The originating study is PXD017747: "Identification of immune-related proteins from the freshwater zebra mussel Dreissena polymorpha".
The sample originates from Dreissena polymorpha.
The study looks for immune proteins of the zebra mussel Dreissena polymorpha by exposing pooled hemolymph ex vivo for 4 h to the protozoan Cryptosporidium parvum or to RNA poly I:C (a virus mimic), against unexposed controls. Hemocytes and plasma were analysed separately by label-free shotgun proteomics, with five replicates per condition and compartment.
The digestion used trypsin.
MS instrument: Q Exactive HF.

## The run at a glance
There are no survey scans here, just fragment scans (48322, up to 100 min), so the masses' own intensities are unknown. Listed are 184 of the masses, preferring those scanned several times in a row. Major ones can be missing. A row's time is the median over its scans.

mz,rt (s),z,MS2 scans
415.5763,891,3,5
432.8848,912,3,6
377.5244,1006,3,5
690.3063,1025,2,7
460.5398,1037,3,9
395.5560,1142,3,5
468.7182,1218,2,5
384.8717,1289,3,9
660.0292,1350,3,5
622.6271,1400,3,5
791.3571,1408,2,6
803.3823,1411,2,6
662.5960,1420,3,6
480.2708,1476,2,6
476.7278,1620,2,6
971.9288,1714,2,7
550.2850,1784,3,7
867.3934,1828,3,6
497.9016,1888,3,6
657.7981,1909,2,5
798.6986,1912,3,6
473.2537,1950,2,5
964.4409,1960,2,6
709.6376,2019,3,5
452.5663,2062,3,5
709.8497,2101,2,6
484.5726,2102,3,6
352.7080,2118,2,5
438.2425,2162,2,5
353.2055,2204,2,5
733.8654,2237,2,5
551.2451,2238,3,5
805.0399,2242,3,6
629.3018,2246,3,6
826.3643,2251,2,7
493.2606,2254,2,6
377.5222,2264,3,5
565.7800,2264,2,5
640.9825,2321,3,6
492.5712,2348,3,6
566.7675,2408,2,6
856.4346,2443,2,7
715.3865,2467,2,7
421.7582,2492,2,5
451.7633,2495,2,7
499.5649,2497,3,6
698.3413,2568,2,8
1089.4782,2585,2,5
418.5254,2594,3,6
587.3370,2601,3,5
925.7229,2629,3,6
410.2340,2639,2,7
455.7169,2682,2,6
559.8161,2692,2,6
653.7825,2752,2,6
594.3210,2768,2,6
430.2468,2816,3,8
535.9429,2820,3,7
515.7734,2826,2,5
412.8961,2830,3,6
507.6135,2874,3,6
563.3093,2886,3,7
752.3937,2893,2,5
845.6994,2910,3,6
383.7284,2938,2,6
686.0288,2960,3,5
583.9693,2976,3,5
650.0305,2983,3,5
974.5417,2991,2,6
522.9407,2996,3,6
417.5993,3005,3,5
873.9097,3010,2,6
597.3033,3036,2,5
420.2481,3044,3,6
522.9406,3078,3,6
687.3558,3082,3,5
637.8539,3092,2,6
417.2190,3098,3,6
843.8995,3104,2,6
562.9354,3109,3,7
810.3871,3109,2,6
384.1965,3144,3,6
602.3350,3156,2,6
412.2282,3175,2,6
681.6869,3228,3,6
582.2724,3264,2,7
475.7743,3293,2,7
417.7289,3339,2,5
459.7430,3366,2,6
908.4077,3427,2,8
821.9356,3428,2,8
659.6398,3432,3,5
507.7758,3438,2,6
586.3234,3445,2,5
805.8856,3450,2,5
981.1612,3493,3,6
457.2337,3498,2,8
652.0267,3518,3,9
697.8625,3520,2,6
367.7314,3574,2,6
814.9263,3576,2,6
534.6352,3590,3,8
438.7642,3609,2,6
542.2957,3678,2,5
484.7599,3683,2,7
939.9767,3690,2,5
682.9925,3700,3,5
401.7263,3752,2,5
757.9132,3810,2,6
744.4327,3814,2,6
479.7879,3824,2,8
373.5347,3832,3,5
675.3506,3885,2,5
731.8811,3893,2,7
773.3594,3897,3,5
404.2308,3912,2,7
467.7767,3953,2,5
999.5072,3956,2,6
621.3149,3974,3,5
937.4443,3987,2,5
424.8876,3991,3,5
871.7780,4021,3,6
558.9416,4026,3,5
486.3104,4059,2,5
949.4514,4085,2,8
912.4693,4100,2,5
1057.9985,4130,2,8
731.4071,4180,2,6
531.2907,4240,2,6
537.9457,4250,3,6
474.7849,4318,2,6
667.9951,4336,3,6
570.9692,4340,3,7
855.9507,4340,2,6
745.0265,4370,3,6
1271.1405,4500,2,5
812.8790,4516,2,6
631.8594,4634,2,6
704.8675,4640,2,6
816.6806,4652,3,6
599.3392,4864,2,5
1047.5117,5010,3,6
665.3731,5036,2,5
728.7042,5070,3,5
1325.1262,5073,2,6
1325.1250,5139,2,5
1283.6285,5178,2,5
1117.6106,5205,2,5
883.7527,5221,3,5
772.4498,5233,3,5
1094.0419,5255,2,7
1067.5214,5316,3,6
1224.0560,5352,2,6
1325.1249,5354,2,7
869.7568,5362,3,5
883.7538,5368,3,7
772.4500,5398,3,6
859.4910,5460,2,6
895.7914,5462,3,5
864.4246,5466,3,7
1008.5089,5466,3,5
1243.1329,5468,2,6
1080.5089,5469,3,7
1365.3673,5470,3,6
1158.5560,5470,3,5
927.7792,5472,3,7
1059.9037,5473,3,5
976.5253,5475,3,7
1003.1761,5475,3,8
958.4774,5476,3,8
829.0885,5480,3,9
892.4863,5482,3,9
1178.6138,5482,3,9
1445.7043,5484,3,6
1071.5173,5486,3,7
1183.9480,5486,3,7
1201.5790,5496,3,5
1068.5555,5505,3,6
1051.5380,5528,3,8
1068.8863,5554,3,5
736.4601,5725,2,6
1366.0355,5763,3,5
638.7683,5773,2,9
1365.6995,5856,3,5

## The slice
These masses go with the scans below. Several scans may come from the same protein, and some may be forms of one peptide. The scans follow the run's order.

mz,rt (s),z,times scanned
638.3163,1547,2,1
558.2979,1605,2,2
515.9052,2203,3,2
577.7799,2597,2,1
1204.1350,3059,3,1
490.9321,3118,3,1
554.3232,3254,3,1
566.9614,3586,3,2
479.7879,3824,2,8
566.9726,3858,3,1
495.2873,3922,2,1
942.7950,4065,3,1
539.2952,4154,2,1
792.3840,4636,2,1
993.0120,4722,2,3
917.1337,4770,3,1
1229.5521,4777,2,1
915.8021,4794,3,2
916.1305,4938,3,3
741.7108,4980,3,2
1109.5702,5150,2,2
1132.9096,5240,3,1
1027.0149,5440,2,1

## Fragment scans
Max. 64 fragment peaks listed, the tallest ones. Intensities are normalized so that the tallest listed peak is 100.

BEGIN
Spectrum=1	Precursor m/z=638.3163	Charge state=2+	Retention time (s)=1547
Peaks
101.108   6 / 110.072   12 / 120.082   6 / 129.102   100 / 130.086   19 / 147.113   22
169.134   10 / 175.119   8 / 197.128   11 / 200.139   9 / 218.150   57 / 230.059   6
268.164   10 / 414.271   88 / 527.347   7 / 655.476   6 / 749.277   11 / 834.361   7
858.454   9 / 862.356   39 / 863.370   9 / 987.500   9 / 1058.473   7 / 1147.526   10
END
Peptide call: KC[+57.0215]ESDEIPVAK 0.99
Source protein: Uncharacterized protein (DPMN_045321, A0A9D4HZT8)
Annotation: 147.113 y1 +K, 218.150 y2 +A, 414.271 y4 +PV, 527.347 y5 +I, 858.454 y8 +SDE, 987.500 y9 +E, 1147.526 y10 +C[+57.0215], 749.277 b6, 862.356 b7 +I, 1058.473 b9 +PV, 129.102 y1-H2O, 130.086 y1-NH3, 200.139 y2-H2O, 101.108 a1, 834.361 a7, 169.134 int(PV-CO), 197.128 int(PV), 268.164 int(PVA)

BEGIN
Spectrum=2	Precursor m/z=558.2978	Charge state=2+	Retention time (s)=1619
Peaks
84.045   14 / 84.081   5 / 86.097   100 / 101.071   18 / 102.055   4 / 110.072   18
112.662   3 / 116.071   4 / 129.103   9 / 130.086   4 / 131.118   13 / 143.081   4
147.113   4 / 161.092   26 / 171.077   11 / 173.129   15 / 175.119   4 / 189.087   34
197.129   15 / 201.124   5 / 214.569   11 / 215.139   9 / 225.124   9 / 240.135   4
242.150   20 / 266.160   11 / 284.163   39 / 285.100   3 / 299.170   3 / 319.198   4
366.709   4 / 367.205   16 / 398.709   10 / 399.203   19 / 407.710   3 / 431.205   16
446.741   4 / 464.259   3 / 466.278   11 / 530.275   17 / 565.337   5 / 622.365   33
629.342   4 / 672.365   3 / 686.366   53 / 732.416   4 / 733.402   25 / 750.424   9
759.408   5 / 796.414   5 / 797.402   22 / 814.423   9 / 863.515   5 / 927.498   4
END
Peptide call: TSLQGVVM[+15.9949]HK 0.99
Source protein: Uncharacterized protein (DPMN_145644, A0A9D4J1D9)
Annotation: 147.113 y1 +K, 431.205 y3 +M[+15.9949]H, 530.275 y4 +V, 629.342 y5 +V, 686.366 y6 +G, 814.423 y7 +Q, 407.710 y7²⁺, 927.498 y8 +L, 464.259 y8²⁺, 189.087 b2 +TS, 129.103 y1-H2O, 130.086 y1-NH3, 266.160 y2-H2O, 367.205 y3-CH4SO, 466.278 y4-CH4SO, 622.365 y6-CH4SO, 750.424 y7-CH4SO, 797.402 y7-NH3, 399.203 y7-NH3²⁺, 863.515 y8-CH4SO, 171.077 b2-H2O, 284.163 b3-H2O, 161.092 a2, 173.129 int(SL-CO), 201.124 int(SL), 242.150 int(LQ), 285.100 int(M[+15.9949]H), 299.170 int(LQG), 84.045 imm. Q-NH3, 84.081 imm. K-NH3, 86.097 imm. L/I, 101.071 imm. Q, 110.072 imm. H

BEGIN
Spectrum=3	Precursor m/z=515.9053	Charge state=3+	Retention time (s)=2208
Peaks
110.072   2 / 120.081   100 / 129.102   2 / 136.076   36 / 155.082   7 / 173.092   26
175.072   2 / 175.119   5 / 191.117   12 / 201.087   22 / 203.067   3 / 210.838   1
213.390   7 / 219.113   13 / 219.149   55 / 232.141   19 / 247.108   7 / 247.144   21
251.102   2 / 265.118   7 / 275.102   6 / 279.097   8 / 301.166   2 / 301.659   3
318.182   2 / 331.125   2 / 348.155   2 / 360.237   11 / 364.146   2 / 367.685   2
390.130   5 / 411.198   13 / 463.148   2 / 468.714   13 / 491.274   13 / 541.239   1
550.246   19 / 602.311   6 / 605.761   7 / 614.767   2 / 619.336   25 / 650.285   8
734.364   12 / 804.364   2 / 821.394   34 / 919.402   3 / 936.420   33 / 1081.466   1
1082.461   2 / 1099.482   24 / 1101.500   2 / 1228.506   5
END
Peptide call: VFAEYDSDQMKGR 0.99
Source protein: Uncharacterized protein (DPMN_145644, A0A9D4J1D9)
Annotation: 175.119 y1 +R, 232.141 y2 +G, 360.237 y3 +K, 491.274 y4 +M, 619.336 y5 +Q, 734.364 y6 +D, 367.685 y6²⁺, 821.394 y7 +S, 411.198 y7²⁺, 936.420 y8 +D, 468.714 y8²⁺, 1099.482 y9 +Y, 550.246 y9²⁺, 614.767 y10²⁺ +E, 650.285 y11²⁺ +A, 247.144 b2 +VF, 318.182 b3 +A, 602.311 y5-NH3, 301.659 y5-NH3²⁺, 804.364 y7-NH3, 919.402 y8-NH3, 1081.466 y9-H2O, 1082.461 y9-NH3, 541.239 y9-H2O²⁺, 605.761 y10-H2O²⁺, 219.149 a2, 173.092 int(AE-CO), 175.072 int(DS-CO), 191.117 int(FA-CO), 201.087 int(AE), 203.067 int(DS), 219.113 int(FA), 251.102 int(YD-CO), 279.097 int(YD), 331.125 int(SDQ), 348.155 int(FAE), 120.081 imm. F, 136.076 imm. Y

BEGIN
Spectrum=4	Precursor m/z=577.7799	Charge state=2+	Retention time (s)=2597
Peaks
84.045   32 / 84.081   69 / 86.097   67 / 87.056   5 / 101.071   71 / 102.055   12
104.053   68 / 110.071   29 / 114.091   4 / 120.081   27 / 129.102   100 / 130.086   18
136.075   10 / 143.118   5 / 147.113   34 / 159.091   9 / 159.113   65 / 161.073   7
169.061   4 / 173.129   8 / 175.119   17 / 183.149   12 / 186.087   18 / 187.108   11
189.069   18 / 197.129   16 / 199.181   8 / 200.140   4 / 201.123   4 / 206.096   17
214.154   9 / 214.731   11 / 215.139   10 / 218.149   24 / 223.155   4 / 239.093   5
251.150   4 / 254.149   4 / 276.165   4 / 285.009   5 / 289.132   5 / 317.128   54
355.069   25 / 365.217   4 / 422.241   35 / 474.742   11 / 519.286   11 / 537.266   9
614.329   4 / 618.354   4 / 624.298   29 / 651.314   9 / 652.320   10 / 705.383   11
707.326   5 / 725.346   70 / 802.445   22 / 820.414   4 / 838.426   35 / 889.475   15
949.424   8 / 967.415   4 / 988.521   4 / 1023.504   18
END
Peptide call: MGQITSDGFAK 0.99
Source protein: Uncharacterized protein (DPMN_080155, A0A9D4BRQ3)
Annotation: 147.113 y1 +K, 218.149 y2 +A, 365.217 y3 +F, 422.241 y4 +G, 537.266 y5 +D, 624.298 y6 +S, 725.346 y7 +T, 838.426 y8 +I, 1023.504 y10 +GQ, 189.069 b2 +MG, 317.128 b3 +Q, 129.102 y1-H2O, 130.086 y1-NH3, 200.140 y2-H2O, 201.123 y2-NH3, 820.414 y8-H2O, 474.742 y9-H2O²⁺, 161.073 a2, 289.132 a3, 186.087 int(GQ), 197.129 int(IT-H2O), 215.139 int(IT), 84.045 imm. Q-NH3, 84.081 imm. K-NH3, 86.097 imm. L/I, 101.071 imm. Q, 104.053 imm. M, 120.081 imm. F

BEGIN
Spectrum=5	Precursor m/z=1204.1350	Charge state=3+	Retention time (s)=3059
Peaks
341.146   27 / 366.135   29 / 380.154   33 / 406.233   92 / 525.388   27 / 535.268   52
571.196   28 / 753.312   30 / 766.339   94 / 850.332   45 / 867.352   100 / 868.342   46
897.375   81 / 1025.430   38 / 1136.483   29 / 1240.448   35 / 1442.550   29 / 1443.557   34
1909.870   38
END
Peptide call: KFMC[+57.0215]DAN[+0.9840]PDC[+57.0215]PDQDDELNC[+57.0215]EQQMC[+57.0215]AEGTTK selected as M+2 0.45; alternatively KFMC[+57.0215]DANPDC[+57.0215]PDQDDELNC[+57.0215]EQQMC[+57.0215]AEGTTK selected as M+3 0.35; alternatively KFMC[+57.0215]DANPDC[+57.0215]PDQDDELN[+0.9840]C[+57.0215]EQQMC[+57.0215]AEGTTK selected as M+2 0.05
A deamidated peptide is hard to tell from a heavier isotope of the unmodified one.
Source protein: Uncharacterized protein (DPMN_045321, A0A9D4HZT8)
Annotation for the leading candidate: 406.233 y4, 535.268 y5 +E, 766.339 y7 +C[+57.0215]A, 897.375 y8 +M, 1025.430 y9 +Q, 1442.550 y12 +C[+57.0215]EQ, 753.312 b6, 868.342 b7 +N[+0.9840], 1240.448 b10 +PDC[+57.0215], 1136.483 y10-NH3, 850.332 b7-H2O, 341.146 int(PDQ), 571.196 int(PDQDD), 1443.557 y12+i

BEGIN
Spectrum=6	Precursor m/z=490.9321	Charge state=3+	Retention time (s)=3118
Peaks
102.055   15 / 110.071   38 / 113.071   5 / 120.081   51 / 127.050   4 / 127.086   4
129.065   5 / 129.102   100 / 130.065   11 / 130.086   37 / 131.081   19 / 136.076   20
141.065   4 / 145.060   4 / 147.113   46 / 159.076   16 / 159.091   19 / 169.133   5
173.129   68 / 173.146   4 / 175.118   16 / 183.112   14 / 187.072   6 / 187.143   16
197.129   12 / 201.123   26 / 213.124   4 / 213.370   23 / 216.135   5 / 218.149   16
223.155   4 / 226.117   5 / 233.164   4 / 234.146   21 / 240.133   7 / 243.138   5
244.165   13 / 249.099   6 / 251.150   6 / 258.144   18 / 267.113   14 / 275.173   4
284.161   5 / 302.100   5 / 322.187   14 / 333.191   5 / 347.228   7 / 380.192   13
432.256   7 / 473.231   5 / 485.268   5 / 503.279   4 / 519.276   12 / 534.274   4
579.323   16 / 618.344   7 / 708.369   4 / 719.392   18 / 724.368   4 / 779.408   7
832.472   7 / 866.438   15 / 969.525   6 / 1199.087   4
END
Peptide call: ASTLEHLTVGDLSK 0.99
Source protein: Sulfotransferase domain-containing protein (DPMN_012681, A0A9D4N6A5)
Annotation: 147.113 y1 +K, 234.146 y2 +S, 347.228 y3 +L, 519.276 y5 +GD, 618.344 y6 +V, 719.392 y7 +T, 832.472 y8 +L, 969.525 y9 +H, 485.268 y9²⁺, 159.076 b2 +AS, 129.102 y1-H2O, 130.086 y1-NH3, 216.135 y2-H2O, 141.065 b2-H2O, 131.081 a2, 240.133 int(TVG-H2O), 258.144 int(TVG), 380.192 int(LEH), 102.055 imm. E, 110.071 imm. H

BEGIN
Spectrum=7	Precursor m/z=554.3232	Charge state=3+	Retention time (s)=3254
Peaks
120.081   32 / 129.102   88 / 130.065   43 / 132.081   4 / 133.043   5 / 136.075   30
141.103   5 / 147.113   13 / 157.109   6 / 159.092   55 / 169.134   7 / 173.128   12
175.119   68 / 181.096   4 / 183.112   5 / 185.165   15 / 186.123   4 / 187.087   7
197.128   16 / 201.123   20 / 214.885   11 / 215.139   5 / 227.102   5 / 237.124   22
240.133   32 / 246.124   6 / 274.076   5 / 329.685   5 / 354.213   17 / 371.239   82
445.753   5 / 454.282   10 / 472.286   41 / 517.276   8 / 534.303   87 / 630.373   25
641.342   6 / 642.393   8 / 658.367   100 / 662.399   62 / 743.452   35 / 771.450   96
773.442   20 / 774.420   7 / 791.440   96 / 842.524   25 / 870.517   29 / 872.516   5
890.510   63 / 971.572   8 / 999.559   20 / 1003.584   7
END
Peptide call: RTLTWLVEKYPVR 0.99
Source protein: Peptidase metallopeptidase domain-containing protein (DPMN_064345, A0A9D4CDF6)
Annotation: 175.119 y1 +R, 534.303 y4 +YPV, 662.399 y5 +K, 791.440 y6 +E, 890.510 y7 +V, 445.753 y7²⁺, 1003.584 y8 +L, 371.239 b3 +RTL, 186.123 b3²⁺, 472.286 b4 +T, 658.367 b5 +W, 329.685 b5²⁺, 771.450 b6 +L, 870.517 b7 +V, 999.559 b8 +E, 157.109 y1-H2O, 517.276 y4-NH3, 774.420 y6-NH3, 354.213 b3-NH3, 454.282 b4-H2O, 641.342 b5-NH3, 630.373 a5, 743.452 a6, 842.524 a7, 971.572 a8, 169.134 int(PV-CO), 197.128 int(PV), 215.139 int(TL), 136.075 imm. Y, 159.092 imm. W

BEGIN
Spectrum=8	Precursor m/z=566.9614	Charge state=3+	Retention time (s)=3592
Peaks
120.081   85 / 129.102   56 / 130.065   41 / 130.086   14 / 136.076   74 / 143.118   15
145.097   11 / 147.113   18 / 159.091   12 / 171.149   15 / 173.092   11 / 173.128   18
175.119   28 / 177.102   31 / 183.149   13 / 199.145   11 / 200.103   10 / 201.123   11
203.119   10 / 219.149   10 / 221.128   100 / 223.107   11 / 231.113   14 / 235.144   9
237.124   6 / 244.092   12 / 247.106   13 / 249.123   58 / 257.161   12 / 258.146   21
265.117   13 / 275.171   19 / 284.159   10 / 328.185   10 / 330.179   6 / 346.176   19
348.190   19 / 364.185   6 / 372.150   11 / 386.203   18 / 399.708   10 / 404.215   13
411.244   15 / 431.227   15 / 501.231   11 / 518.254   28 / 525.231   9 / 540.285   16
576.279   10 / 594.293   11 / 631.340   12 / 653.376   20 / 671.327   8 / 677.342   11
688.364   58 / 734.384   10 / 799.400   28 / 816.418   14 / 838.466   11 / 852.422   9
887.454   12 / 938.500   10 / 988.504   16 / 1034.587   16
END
Peptide call: TFVYTVTAQGINEQK 0.99
Source protein: Peptidase metallopeptidase domain-containing protein (DPMN_064345, A0A9D4CDF6)
Annotation: 147.113 y1 +K, 275.171 y2 +Q, 404.215 y3 +E, 518.254 y4 +N, 631.340 y5 +I, 688.364 y6 +G, 816.418 y7 +Q, 887.454 y8 +A, 988.504 y9 +T, 249.123 b2 +TF, 348.190 b3 +V, 129.102 y1-H2O, 130.086 y1-NH3, 257.161 y2-H2O, 258.146 y2-NH3, 386.203 y3-H2O, 501.231 y4-NH3, 671.327 y6-NH3, 399.708 y7-H2O²⁺, 231.113 b2-H2O, 330.179 b3-H2O, 594.293 b5-H2O, 221.128 a2, 145.097 int(TA-CO), 173.092 int(TA), 173.128 int(TV-CO), 200.103 int(AQ), 201.123 int(TV), 237.124 int(YT-CO), 244.092 int(NE), 247.106 int(YT-H2O), 265.117 int(YT), 346.176 int(VYT-H2O), 364.185 int(VYT), 372.150 int(NEQ), 120.081 imm. F, 136.076 imm. Y

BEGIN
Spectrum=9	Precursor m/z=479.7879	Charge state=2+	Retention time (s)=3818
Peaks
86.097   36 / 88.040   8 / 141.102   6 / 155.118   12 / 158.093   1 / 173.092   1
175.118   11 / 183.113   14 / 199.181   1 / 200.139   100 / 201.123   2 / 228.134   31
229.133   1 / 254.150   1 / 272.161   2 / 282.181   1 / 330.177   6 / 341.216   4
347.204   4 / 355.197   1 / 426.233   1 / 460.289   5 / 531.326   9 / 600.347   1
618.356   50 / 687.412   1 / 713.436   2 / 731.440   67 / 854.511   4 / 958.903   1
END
Peptide call: NIISALTAR 0.99
Source protein: Uncharacterized protein (DPMN_037637, A0A9D4RQ01)
Annotation: 175.118 y1 +R, 347.204 y3 +TA, 460.289 y4 +L, 531.326 y5 +A, 618.356 y6 +S, 731.440 y7 +I, 228.134 b2 +NI, 341.216 b3 +I, 158.093 y1-NH3, 229.133 y2-NH3, 330.177 y3-NH3, 600.347 y6-H2O, 713.436 y7-H2O, 200.139 a2, 173.092 int(TA), 183.113 int(IS-H2O), 201.123 int(IS), 254.150 int(ISA-H2O), 272.161 int(ISA), 86.097 imm. L/I

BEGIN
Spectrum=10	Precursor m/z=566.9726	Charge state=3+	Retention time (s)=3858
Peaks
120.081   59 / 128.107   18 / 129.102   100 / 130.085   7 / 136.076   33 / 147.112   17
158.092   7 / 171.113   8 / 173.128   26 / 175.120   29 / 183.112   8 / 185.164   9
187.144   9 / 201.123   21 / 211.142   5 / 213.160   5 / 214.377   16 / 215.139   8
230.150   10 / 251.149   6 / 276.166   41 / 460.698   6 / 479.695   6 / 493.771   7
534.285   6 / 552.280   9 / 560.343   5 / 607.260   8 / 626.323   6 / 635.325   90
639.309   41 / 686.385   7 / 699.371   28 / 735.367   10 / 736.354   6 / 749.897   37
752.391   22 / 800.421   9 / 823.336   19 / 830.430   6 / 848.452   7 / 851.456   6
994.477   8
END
Peptide call: VTTKPADIVISFETR plus a sodium ion in place of a proton (+21.982 Da), site not determined 0.90
Source protein: Peptidase metallopeptidase domain-containing protein (DPMN_064345, A0A9D4CDF6)
Annotation: 175.120 y1 +R, 276.166 y2 +T, 552.280 y4 +FE, 639.309 y5 +S, 752.391 y6 +I, 851.456 y7 +V, 635.325 y11²⁺, 699.371 y12²⁺ +K, 749.897 y13²⁺ +T, 800.421 y14²⁺ +T, 201.123 b2 +VT, 735.367 b7, 848.452 b8 +I, 158.092 y1-NH3, 626.323 y11-H2O²⁺, 183.112 b2-H2O, 830.430 b8-H2O, 173.128 a2, 185.164 int(IV-CO), 213.160 int(IV), 230.150 int(TK), 120.081 imm. F

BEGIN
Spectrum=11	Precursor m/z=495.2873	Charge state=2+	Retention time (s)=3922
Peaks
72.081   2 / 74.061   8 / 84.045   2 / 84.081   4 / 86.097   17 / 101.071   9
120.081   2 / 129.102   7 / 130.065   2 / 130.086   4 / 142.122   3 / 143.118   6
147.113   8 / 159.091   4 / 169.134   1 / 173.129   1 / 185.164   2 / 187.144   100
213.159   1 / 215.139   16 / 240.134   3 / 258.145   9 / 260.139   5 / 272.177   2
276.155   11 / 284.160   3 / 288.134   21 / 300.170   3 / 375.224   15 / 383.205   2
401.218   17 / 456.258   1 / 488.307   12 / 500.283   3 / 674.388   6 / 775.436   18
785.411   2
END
Peptide call: TLTWLVEK 0.99
Source protein: Peptidase metallopeptidase domain-containing protein (DPMN_064345, A0A9D4CDF6)
Annotation: 147.113 y1 +K, 276.155 y2 +E, 375.224 y3 +V, 488.307 y4 +L, 674.388 y5 +W, 775.436 y6 +T, 215.139 b2 +TL, 129.102 y1-H2O, 130.086 y1-NH3, 258.145 y2-H2O, 74.061 a1, 187.144 a2, 185.164 int(LV-CO), 213.159 int(LV), 260.139 int(TW-CO), 272.177 int(WL-CO), 288.134 int(TW), 300.170 int(WL), 383.205 int(LTW-H2O), 401.218 int(LTW), 500.283 int(TWLV), 72.081 imm. V, 84.045 imm. E-H2O, 84.081 imm. K-NH3, 86.097 imm. L/I, 159.091 imm. W

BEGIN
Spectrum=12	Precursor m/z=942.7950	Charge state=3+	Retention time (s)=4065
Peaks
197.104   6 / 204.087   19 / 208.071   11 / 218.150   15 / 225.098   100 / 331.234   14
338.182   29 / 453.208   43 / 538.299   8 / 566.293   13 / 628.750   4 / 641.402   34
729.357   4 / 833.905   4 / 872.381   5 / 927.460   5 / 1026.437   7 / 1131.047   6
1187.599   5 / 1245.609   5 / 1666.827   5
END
Peptide call: SHIDIYSASWGPDDDGRVVDGPGVLAK 0.90
Source protein: Uncharacterized protein (DPMN_111480, A0A9D4KEL7)
Annotation: 218.150 y2 +AK, 331.234 y3 +L, 641.402 y7, 1666.827 y17, 1131.047 y22²⁺, 1187.599 y23²⁺ +I, 225.098 b2 +SH, 338.182 b3 +I, 453.208 b4 +D, 566.293 b5 +I, 729.357 b6 +Y, 197.104 a2, 538.299 a5

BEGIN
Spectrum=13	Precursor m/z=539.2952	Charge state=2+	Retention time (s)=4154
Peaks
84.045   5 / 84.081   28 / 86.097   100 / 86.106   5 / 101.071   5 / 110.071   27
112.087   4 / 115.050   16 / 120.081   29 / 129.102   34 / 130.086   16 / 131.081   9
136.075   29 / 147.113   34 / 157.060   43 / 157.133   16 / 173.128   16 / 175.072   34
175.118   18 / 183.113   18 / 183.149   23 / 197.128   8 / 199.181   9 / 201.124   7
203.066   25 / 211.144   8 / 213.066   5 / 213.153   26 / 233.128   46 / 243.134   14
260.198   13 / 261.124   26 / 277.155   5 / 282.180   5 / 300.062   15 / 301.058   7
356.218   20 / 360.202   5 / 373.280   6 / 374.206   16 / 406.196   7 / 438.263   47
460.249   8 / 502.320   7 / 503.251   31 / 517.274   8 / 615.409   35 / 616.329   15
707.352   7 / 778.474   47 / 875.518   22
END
Peptide call: SDPYLEILK 0.99
Source protein: Copine-3 (DPMN_171158, A0A9D4E171)
Annotation: 147.113 y1 +K, 260.198 y2 +L, 373.280 y3 +I, 502.320 y4 +E, 615.409 y5 +L, 778.474 y6 +Y, 875.518 y7 +P, 438.263 y7²⁺, 203.066 b2 +SD, 129.102 y1-H2O, 130.086 y1-NH3, 175.072 a2, 233.128 int(PY-CO), 243.134 int(LE), 261.124 int(PY), 277.155 int(YL), 356.218 int(LEI), 374.206 int(PYL), 406.196 int(YLE), 503.251 int(PYLE), 616.329 int(PYLEI), 84.045 imm. E-H2O, 84.081 imm. K-NH3, 86.097 imm. L/I, 136.075 imm. Y

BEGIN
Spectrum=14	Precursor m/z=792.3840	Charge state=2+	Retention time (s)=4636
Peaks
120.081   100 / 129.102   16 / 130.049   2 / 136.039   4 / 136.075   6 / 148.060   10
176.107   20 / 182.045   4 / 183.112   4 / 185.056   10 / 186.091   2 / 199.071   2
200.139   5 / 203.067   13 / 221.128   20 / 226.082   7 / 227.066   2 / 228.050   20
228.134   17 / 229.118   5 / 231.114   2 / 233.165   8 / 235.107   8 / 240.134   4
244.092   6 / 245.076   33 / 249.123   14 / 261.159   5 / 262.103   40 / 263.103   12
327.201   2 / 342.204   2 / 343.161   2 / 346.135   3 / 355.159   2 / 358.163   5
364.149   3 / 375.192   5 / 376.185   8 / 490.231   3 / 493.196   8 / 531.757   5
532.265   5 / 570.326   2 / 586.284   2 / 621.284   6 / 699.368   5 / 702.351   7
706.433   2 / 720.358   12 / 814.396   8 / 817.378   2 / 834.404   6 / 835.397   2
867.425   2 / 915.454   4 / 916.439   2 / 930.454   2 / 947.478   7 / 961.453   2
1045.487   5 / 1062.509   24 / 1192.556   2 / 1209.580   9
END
Peptide call: FTDEKVNLDFLNE 0.99
Source protein: Peptidase S1 domain-containing protein (DPMN_016814, A0A9D4NFA6)
Annotation: 148.060 y1 +E, 262.103 y2 +N, 375.192 y3 +L, 249.123 b2 +FT, 364.149 b3 +D, 493.196 b4 +E, 621.284 b5 +K, 720.358 b6 +V, 834.404 b7 +N, 947.478 b8 +L, 1062.509 b9 +D, 531.757 b9²⁺, 1209.580 b10 +F, 130.049 y1-H2O, 244.092 y2-H2O, 245.076 y2-NH3, 358.163 y3-NH3, 231.114 b2-H2O, 346.135 b3-H2O, 702.351 b6-H2O, 817.378 b7-NH3, 930.454 b8-NH3, 1045.487 b9-NH3, 1192.556 b10-NH3, 221.128 a2, 200.139 int(NL-CO), 228.134 int(NL), 229.118 int(LD), 233.165 int(FL-CO), 235.107 int(DF-CO), 261.159 int(FL), 263.103 int(DF), 327.201 int(VNL), 343.161 int(NLD), 376.185 int(LDF), 490.231 int(NLDF), 120.081 imm. F

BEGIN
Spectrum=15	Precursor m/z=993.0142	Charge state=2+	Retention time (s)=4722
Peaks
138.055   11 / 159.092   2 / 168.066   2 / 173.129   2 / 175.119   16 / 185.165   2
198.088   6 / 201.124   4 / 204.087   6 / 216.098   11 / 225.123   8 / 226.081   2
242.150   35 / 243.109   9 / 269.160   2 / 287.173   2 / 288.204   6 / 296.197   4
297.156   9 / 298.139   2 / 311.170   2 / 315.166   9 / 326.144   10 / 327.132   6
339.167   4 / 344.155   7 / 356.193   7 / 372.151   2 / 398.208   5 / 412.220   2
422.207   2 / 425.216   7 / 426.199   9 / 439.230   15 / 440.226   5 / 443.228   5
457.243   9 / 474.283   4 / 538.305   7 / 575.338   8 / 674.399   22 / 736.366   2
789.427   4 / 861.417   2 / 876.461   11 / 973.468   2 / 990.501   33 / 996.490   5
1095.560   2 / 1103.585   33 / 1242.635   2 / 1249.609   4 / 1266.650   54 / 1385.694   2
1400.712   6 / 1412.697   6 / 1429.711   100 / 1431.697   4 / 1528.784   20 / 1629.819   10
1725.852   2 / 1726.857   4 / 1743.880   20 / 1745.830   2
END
Peptide call: unassigned

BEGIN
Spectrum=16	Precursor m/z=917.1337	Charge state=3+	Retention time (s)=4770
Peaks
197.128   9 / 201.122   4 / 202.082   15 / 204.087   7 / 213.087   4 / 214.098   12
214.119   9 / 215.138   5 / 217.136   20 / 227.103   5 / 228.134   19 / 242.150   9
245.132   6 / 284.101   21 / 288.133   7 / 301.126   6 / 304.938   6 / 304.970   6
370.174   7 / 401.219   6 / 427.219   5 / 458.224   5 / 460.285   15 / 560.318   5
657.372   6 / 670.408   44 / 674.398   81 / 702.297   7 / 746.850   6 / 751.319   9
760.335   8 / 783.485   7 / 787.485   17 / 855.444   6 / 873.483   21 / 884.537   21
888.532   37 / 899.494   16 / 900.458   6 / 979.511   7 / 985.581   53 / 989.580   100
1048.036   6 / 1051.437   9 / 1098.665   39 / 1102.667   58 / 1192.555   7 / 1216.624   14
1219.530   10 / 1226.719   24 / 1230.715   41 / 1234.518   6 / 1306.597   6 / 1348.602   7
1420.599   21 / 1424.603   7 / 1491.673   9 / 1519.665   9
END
Peptide call: WNGYC[+57.0215]VRDPASNVQITTIPW[+3.9949]IVR 0.35
Source protein: Uncharacterized protein (DPMN_037637, A0A9D4RQ01), if the peptide is right
Annotation: 674.398 y5, 787.485 y6 +I, 888.532 y7 +T, 989.580 y8 +T, 1102.667 y9 +I, 1230.715 y10 +Q, 301.126 b2 +WN, 1051.437 b8, 1219.530 b10 +PA, 1420.599 b12 +SN, 1519.665 b13 +V, 760.335 b13²⁺, 560.318 y4-NH3, 657.372 y5-NH3, 1216.624 y21-NH3²⁺, 284.101 b2-NH3, 702.297 b12-NH3²⁺, 1491.673 a13, 197.128 int(IT-H2O), 202.082 int(SN), 213.087 int(DP), 214.119 int(NV), 215.138 int(IT), 228.134 int(VQ), 242.150 int(QI), 288.133 int(PW[+3.9949]), 370.174 int(PASN), 401.219 int(IPW[+3.9949])

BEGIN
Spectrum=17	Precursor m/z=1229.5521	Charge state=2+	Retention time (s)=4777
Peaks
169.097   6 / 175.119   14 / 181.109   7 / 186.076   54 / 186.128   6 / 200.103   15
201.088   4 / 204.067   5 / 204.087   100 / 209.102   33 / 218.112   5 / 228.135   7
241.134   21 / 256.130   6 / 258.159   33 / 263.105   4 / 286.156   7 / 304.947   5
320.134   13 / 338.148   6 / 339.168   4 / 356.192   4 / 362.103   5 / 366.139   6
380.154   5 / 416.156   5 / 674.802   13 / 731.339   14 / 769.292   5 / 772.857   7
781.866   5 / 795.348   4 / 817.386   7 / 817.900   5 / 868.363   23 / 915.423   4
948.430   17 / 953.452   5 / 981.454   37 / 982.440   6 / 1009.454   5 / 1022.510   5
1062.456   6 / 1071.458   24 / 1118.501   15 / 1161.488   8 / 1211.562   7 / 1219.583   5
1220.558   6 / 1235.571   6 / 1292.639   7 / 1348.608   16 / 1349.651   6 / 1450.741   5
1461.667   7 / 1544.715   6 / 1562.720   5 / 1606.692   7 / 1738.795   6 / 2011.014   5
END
Peptide call: HAEGMNEVIHTEITAFDMDVQA 0.99
Source protein: Uncharacterized protein (DPMN_145644, A0A9D4J1D9)
Annotation: 218.112 y2 +QA, 209.102 b2 +HA, 338.148 b3 +E, 769.292 b7, 868.363 b8 +V, 981.454 b9 +I, 1118.501 b10 +H, 1348.608 b12 +TE, 674.802 b12²⁺, 1461.667 b13 +I, 731.339 b13²⁺, 1562.720 b14 +T, 781.866 b14²⁺, 817.386 b15²⁺ +A, 948.430 b17²⁺ +FD, 1071.458 b19²⁺ +MD, 200.103 y2-H2O, 201.088 y2-NH3, 320.134 b3-H2O, 1544.715 b14-H2O, 772.857 b14-H2O²⁺, 1062.456 b19-H2O²⁺, 181.109 a2, 953.452 a9, 1220.558 p-H2O²⁺, 228.135 int(VQ), 362.103 int(DMD)

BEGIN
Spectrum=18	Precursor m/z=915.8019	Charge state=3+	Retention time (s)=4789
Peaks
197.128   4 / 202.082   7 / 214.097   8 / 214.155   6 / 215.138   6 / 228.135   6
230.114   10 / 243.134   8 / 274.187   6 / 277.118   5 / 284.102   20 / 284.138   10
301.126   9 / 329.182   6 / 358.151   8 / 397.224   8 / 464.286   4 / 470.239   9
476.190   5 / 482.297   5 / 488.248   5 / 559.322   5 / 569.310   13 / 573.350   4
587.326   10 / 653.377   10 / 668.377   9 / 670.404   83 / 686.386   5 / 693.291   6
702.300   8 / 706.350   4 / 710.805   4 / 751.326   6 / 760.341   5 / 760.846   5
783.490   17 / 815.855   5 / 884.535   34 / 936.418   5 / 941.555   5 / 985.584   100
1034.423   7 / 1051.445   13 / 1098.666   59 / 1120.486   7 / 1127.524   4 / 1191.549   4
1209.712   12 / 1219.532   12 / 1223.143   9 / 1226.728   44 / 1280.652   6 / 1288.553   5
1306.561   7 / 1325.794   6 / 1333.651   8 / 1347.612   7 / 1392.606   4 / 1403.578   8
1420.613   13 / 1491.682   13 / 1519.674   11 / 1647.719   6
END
Peptide call: WNGYC[+57.0215]VRDPASNVQITTIPWIVR 0.99
Source protein: Uncharacterized protein (DPMN_037637, A0A9D4RQ01)
Annotation: 274.187 y2 +VR, 573.350 y4 +WI, 670.404 y5 +P, 783.490 y6 +I, 884.535 y7 +T, 985.584 y8 +T, 1098.666 y9 +I, 1226.728 y10 +Q, 1325.794 y11 +V, 1223.143 y21²⁺, 301.126 b2 +WN, 358.151 b3 +G, 936.418 b7, 1051.445 b8 +D, 1219.532 b10 +PA, 1306.561 b11 +S, 1420.613 b12 +N, 710.805 b12²⁺, 1519.674 b13 +V, 760.341 b13²⁺, 1647.719 b14 +Q, 653.377 y5-NH3, 284.102 b2-NH3, 1034.423 b8-NH3, 1288.553 b11-H2O, 1403.578 b12-NH3, 702.300 b12-NH3²⁺, 815.855 b14-NH3²⁺, 1392.606 a12, 1491.682 a13, 197.128 int(IT-H2O), 202.082 int(SN), 215.138 int(IT), 228.135 int(VQ), 284.138 int(PW), 397.224 int(IPW), 760.846 b13²⁺+i

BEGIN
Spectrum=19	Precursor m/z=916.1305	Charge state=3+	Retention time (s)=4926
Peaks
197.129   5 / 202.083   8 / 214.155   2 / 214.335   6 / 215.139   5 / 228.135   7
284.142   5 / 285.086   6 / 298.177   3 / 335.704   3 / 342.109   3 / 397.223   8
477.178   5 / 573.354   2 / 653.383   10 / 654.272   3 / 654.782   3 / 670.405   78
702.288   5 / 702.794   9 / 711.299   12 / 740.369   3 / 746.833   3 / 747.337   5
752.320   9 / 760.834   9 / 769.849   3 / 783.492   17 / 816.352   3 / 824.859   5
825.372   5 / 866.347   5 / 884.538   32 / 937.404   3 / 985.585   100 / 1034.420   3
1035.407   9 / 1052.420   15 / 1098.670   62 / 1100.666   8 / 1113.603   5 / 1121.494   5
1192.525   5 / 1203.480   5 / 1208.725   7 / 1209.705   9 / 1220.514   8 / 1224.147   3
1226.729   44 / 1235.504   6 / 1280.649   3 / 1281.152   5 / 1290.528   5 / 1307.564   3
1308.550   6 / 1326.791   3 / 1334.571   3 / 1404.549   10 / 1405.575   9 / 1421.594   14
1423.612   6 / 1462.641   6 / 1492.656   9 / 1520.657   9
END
Against scan 18, this peptide measures about 0.99 Da heavier. The peaks in common include that scan's y4, y5, y6, y7, y8, y9 and y10. Shifted by that mass: that scan's b7 to 937.404, b8 to 1052.420, b10 to 1220.514, b11 to 1307.564, b12 to 1421.594.
Peptide call: WN[+0.9840]GYC[+57.0215]VRDPASNVQITTIPWIVR 0.90
Source protein: Uncharacterized protein (DPMN_037637, A0A9D4RQ01)
Annotation: 573.354 y4, 670.405 y5 +P, 335.704 y5²⁺, 783.492 y6 +I, 884.538 y7 +T, 985.585 y8 +T, 1098.670 y9 +I, 1226.729 y10 +Q, 1280.649 y22²⁺, 937.404 b7, 1052.420 b8 +D, 1220.514 b10 +PA, 1307.564 b11 +S, 654.272 b11²⁺, 1421.594 b12 +N, 711.299 b12²⁺, 1520.657 b13 +V, 760.834 b13²⁺, 824.859 b14²⁺ +Q, 653.383 y5-NH3, 1208.725 y10-H2O, 1209.705 y10-NH3, 285.086 b2-NH3, 342.109 b3-NH3, 1034.420 b8-H2O, 1035.407 b8-NH3, 1203.480 b10-NH3, 1290.528 b11-NH3, 1404.549 b12-NH3, 702.288 b12-H2O²⁺, 702.794 b12-NH3²⁺, 752.320 b13-NH3²⁺, 816.352 b14-NH3²⁺, 1192.525 a10, 197.129 int(IT-H2O), 202.083 int(SN), 215.139 int(IT), 228.135 int(VQ), 284.142 int(PW), 397.223 int(IPW), 1281.152 y22²⁺+i

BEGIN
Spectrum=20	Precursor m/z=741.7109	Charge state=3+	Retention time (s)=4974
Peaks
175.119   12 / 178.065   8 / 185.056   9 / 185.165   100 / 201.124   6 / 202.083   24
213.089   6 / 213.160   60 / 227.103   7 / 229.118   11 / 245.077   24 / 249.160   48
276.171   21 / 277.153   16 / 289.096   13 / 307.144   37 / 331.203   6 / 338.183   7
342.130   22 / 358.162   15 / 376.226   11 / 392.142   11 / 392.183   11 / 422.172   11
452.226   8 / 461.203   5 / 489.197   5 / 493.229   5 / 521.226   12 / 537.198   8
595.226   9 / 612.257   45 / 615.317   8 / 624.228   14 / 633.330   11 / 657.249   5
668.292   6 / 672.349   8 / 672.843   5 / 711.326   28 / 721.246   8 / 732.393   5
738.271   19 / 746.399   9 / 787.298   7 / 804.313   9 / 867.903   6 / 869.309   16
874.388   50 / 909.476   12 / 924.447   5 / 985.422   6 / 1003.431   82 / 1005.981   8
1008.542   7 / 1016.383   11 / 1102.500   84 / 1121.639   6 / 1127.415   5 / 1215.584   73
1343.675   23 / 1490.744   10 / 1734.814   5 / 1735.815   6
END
Peptide call: VLYIDEFKLVEYVC[+57.0215]NYR 0.99
Source protein: Uncharacterized protein (DPMN_145644, A0A9D4J1D9)
Annotation: 175.119 y1 +R, 338.183 y2 +Y, 452.226 y3 +N, 612.257 y4 +C[+57.0215], 711.326 y5 +V, 874.388 y6 +Y, 1003.431 y7 +E, 1102.500 y8 +V, 1215.584 y9 +L, 1343.675 y10 +K, 672.349 y10²⁺, 1490.744 y11 +F, 1734.814 y13 +DE, 924.447 y14²⁺ +I, 1005.981 y15²⁺ +Y, 213.160 b2 +VL, 376.226 b3 +Y, 1008.542 b8, 595.226 y4-NH3, 985.422 y7-H2O, 185.165 a2, 201.124 int(ID-CO), 229.118 int(ID), 245.077 int(DE), 249.160 int(LY-CO), 276.171 int(FK), 277.153 int(LY), 358.162 int(IDE), 392.183 int(YID), 521.226 int(YIDE), 1735.815 y13+i

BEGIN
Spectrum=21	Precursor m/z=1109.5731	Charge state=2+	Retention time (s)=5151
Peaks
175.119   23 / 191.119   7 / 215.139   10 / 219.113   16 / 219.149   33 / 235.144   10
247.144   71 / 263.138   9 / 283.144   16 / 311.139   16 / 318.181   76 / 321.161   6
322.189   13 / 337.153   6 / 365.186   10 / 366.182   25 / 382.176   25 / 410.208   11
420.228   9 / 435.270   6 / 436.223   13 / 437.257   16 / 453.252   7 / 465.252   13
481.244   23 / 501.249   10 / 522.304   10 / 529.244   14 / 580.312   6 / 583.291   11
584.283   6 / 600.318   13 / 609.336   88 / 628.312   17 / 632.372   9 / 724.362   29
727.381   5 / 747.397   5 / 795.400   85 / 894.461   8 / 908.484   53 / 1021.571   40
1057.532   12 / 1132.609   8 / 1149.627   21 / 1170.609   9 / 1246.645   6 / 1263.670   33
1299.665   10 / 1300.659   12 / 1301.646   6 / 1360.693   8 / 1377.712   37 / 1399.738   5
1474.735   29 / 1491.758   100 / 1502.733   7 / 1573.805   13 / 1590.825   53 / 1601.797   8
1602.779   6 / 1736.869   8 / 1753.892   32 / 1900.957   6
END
Peptide call: VFAFYVNNNQLIADSSLFR 0.75
Annotation: 175.119 y1 +R, 322.189 y2 +F, 435.270 y3 +L, 522.304 y4 +S, 609.336 y5 +S, 724.362 y6 +D, 795.400 y7 +A, 908.484 y8 +I, 1021.571 y9 +L, 1149.627 y10 +Q, 1263.670 y11 +N, 1377.712 y12 +N, 1491.758 y13 +N, 1590.825 y14 +V, 1753.892 y15 +Y, 1900.957 y16 +F, 247.144 b2 +VF, 318.181 b3 +A, 465.252 b4 +F, 628.312 b5 +Y, 727.381 b6 +V, 1132.609 y10-NH3, 1246.645 y11-NH3, 1360.693 y12-NH3, 1474.735 y13-NH3, 1573.805 y14-NH3, 1736.869 y15-NH3, 219.149 a2, 437.257 a4, 600.318 a5, 191.119 int(FA-CO), 219.113 int(FA), 235.144 int(YV-CO), 263.138 int(YV), 283.144 int(FY-CO), 311.139 int(FY), 366.182 int(FAF), 382.176 int(AFY), 410.208 int(FYV), 481.244 int(AFYV), 529.244 int(FAFY)

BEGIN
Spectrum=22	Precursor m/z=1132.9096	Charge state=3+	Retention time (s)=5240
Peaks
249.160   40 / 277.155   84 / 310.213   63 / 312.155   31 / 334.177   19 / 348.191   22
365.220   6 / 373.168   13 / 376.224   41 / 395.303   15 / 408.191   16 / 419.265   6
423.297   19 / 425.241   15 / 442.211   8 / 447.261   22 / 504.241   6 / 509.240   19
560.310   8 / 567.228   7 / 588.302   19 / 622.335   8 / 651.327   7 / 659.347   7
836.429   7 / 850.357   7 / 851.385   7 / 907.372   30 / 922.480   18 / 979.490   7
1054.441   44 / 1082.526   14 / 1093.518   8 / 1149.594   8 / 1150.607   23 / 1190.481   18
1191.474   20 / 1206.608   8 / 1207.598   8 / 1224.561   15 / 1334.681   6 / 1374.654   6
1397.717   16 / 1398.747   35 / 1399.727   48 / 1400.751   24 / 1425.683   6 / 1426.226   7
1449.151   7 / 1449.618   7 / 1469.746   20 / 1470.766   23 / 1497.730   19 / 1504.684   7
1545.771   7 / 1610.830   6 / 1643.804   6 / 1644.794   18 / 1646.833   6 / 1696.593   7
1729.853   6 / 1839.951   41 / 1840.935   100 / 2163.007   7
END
Peptide call: YLVVAPDVLYVGAM[+15.9949]NYLYQLNKNDLTC[+57.0215]TK selected as M+2 0.80; alternatively YLVVAPDVLYVGAM[+15.9949]N[+0.9840]YLYQLNKNDLTC[+57.0215]TK selected as M+1 0.05
A deamidated peptide is hard to tell from a heavier isotope of the unmodified one.
Source protein: Sema domain-containing protein (DPMN_115823, A0A9D4QSU3)
Annotation for the leading candidate: 408.191 y3 +C[+57.0215]TK, 509.240 y4 +T, 851.385 y7 +NDL, 979.490 y8 +K, 1093.518 y9 +N, 1206.608 y10 +L, 1334.681 y11 +Q, 1497.730 y12 +Y, 1610.830 y13 +L, 2163.007 y18, 277.155 b2 +YL, 376.224 b3 +V, 249.160 a2, 312.155 int(PDV), 425.241 int(PDVL), 588.302 int(PDVLY)

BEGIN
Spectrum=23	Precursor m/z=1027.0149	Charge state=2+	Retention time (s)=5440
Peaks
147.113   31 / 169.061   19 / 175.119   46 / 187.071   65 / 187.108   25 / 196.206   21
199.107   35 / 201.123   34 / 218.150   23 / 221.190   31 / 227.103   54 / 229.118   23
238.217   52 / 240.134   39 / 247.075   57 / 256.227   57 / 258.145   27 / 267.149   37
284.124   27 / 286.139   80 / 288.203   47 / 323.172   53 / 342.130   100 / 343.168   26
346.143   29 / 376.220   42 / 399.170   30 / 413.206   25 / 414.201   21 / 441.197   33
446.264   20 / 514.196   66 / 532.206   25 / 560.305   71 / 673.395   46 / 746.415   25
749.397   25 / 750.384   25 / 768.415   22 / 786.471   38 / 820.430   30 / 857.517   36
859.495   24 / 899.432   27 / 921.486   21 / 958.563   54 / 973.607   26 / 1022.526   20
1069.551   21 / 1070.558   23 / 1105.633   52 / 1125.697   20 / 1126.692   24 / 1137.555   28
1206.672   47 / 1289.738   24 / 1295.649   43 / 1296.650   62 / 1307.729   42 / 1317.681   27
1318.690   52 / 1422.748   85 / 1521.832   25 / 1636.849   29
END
Peptide call: EGVMDVDTTFTALINDLAK 0.99
Source protein: Uncharacterized protein (DPMN_145644, A0A9D4J1D9)
Annotation: 147.113 y1 +K, 218.150 y2 +A, 446.264 y4 +DL, 560.305 y5 +N, 673.395 y6 +I, 786.471 y7 +L, 857.517 y8 +A, 958.563 y9 +T, 1105.633 y10 +F, 1206.672 y11 +T, 1307.729 y12 +T, 1422.748 y13 +D, 1521.832 y14 +V, 1636.849 y15 +D, 187.071 b2 +EG, 286.139 b3 +V, 532.206 b5 +MD, 201.123 y2-NH3, 169.061 b2-H2O, 399.170 b4-H2O, 514.196 b5-H2O, 258.145 a3, 346.143 int(VMD), 414.201 int(NDLA)

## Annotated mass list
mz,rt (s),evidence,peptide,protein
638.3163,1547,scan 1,KC[+57.0215]ESDEIPVAK,Uncharacterized protein (A0A9D4HZT8)
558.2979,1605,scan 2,TSLQGVVM[+15.9949]HK,Uncharacterized protein (A0A9D4J1D9)
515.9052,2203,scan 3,VFAEYDSDQMKGR,Uncharacterized protein (A0A9D4J1D9)
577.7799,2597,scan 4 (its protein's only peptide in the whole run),MGQITSDGFAK,Uncharacterized protein (A0A9D4BRQ3) (rests on one peptide)
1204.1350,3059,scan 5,KFMC[+57.0215]DAN[+0.9840]PDC[+57.0215]PDQDDELNC[+57.0215]EQQMC[+57.0215]AEGTTK selected as M+2 (uncertain),Uncharacterized protein (A0A9D4HZT8)
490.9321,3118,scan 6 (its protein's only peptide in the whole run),ASTLEHLTVGDLSK,Sulfotransferase domain-containing protein (A0A9D4N6A5) (rests on one peptide)
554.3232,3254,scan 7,RTLTWLVEKYPVR,Peptidase metallopeptidase domain-containing protein (A0A9D4CDF6)
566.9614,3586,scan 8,TFVYTVTAQGINEQK,Peptidase metallopeptidase domain-containing protein (A0A9D4CDF6)
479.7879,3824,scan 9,NIISALTAR,Uncharacterized protein (A0A9D4RQ01)
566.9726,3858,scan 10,"VTTKPADIVISFETR, carrying a sodium ion in place of a proton (+21.982 Da) at an undetermined site",Peptidase metallopeptidase domain-containing protein (A0A9D4CDF6)
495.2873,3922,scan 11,TLTWLVEK,Peptidase metallopeptidase domain-containing protein (A0A9D4CDF6)
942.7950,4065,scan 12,SHIDIYSASWGPDDDGRVVDGPGVLAK,Uncharacterized protein (A0A9D4KEL7)
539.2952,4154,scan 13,SDPYLEILK,Copine-3 (A0A9D4E171)
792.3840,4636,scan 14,FTDEKVNLDFLNE,Peptidase S1 domain-containing protein (A0A9D4NFA6)
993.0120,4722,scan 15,no label,-
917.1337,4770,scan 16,WNGYC[+57.0215]VRDPASNVQITTIPW[+3.9949]IVR (only a guess),"Uncharacterized protein (A0A9D4RQ01), if the peptide is right"
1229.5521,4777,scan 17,HAEGMNEVIHTEITAFDMDVQA,Uncharacterized protein (A0A9D4J1D9)
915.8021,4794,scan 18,WNGYC[+57.0215]VRDPASNVQITTIPWIVR,Uncharacterized protein (A0A9D4RQ01)
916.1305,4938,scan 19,WN[+0.9840]GYC[+57.0215]VRDPASNVQITTIPWIVR,Uncharacterized protein (A0A9D4RQ01)
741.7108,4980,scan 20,VLYIDEFKLVEYVC[+57.0215]NYR,Uncharacterized protein (A0A9D4J1D9)
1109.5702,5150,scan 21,VFAFYVNNNQLIADSSLFR (uncertain),-
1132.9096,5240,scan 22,YLVVAPDVLYVGAM[+15.9949]NYLYQLNKNDLTC[+57.0215]TK selected as M+2 (uncertain),Sema domain-containing protein (A0A9D4QSU3)
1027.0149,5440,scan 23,EGVMDVDTTFTALINDLAK,Uncharacterized protein (A0A9D4J1D9)

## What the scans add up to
- Scans 1 and 5: 2 peptides of Uncharacterized protein (DPMN_045321, A0A9D4HZT8). These scans cover residues 26-36 and 167-196 of its 431 residues.
- Scans 2, 3, 17, 20 and 23: 5 peptides of Uncharacterized protein (DPMN_145644, A0A9D4J1D9). These scans cover residues 452-464, 477-508, 558-574 and 597-615 of its 667 residues.
- Scans 7, 8, 10 and 11: 4 peptides of Peptidase metallopeptidase domain-containing protein (DPMN_064345, A0A9D4CDF6). These scans cover residues 130-142, 173-187 and 340-354 of its 533 residues.
- Scans 9, 18 and 19: 2 peptides of Uncharacterized protein (DPMN_037637, A0A9D4RQ01). These scans cover residues 67-89 and 96-104 of its 129 residues. Scan 16 may belong here too.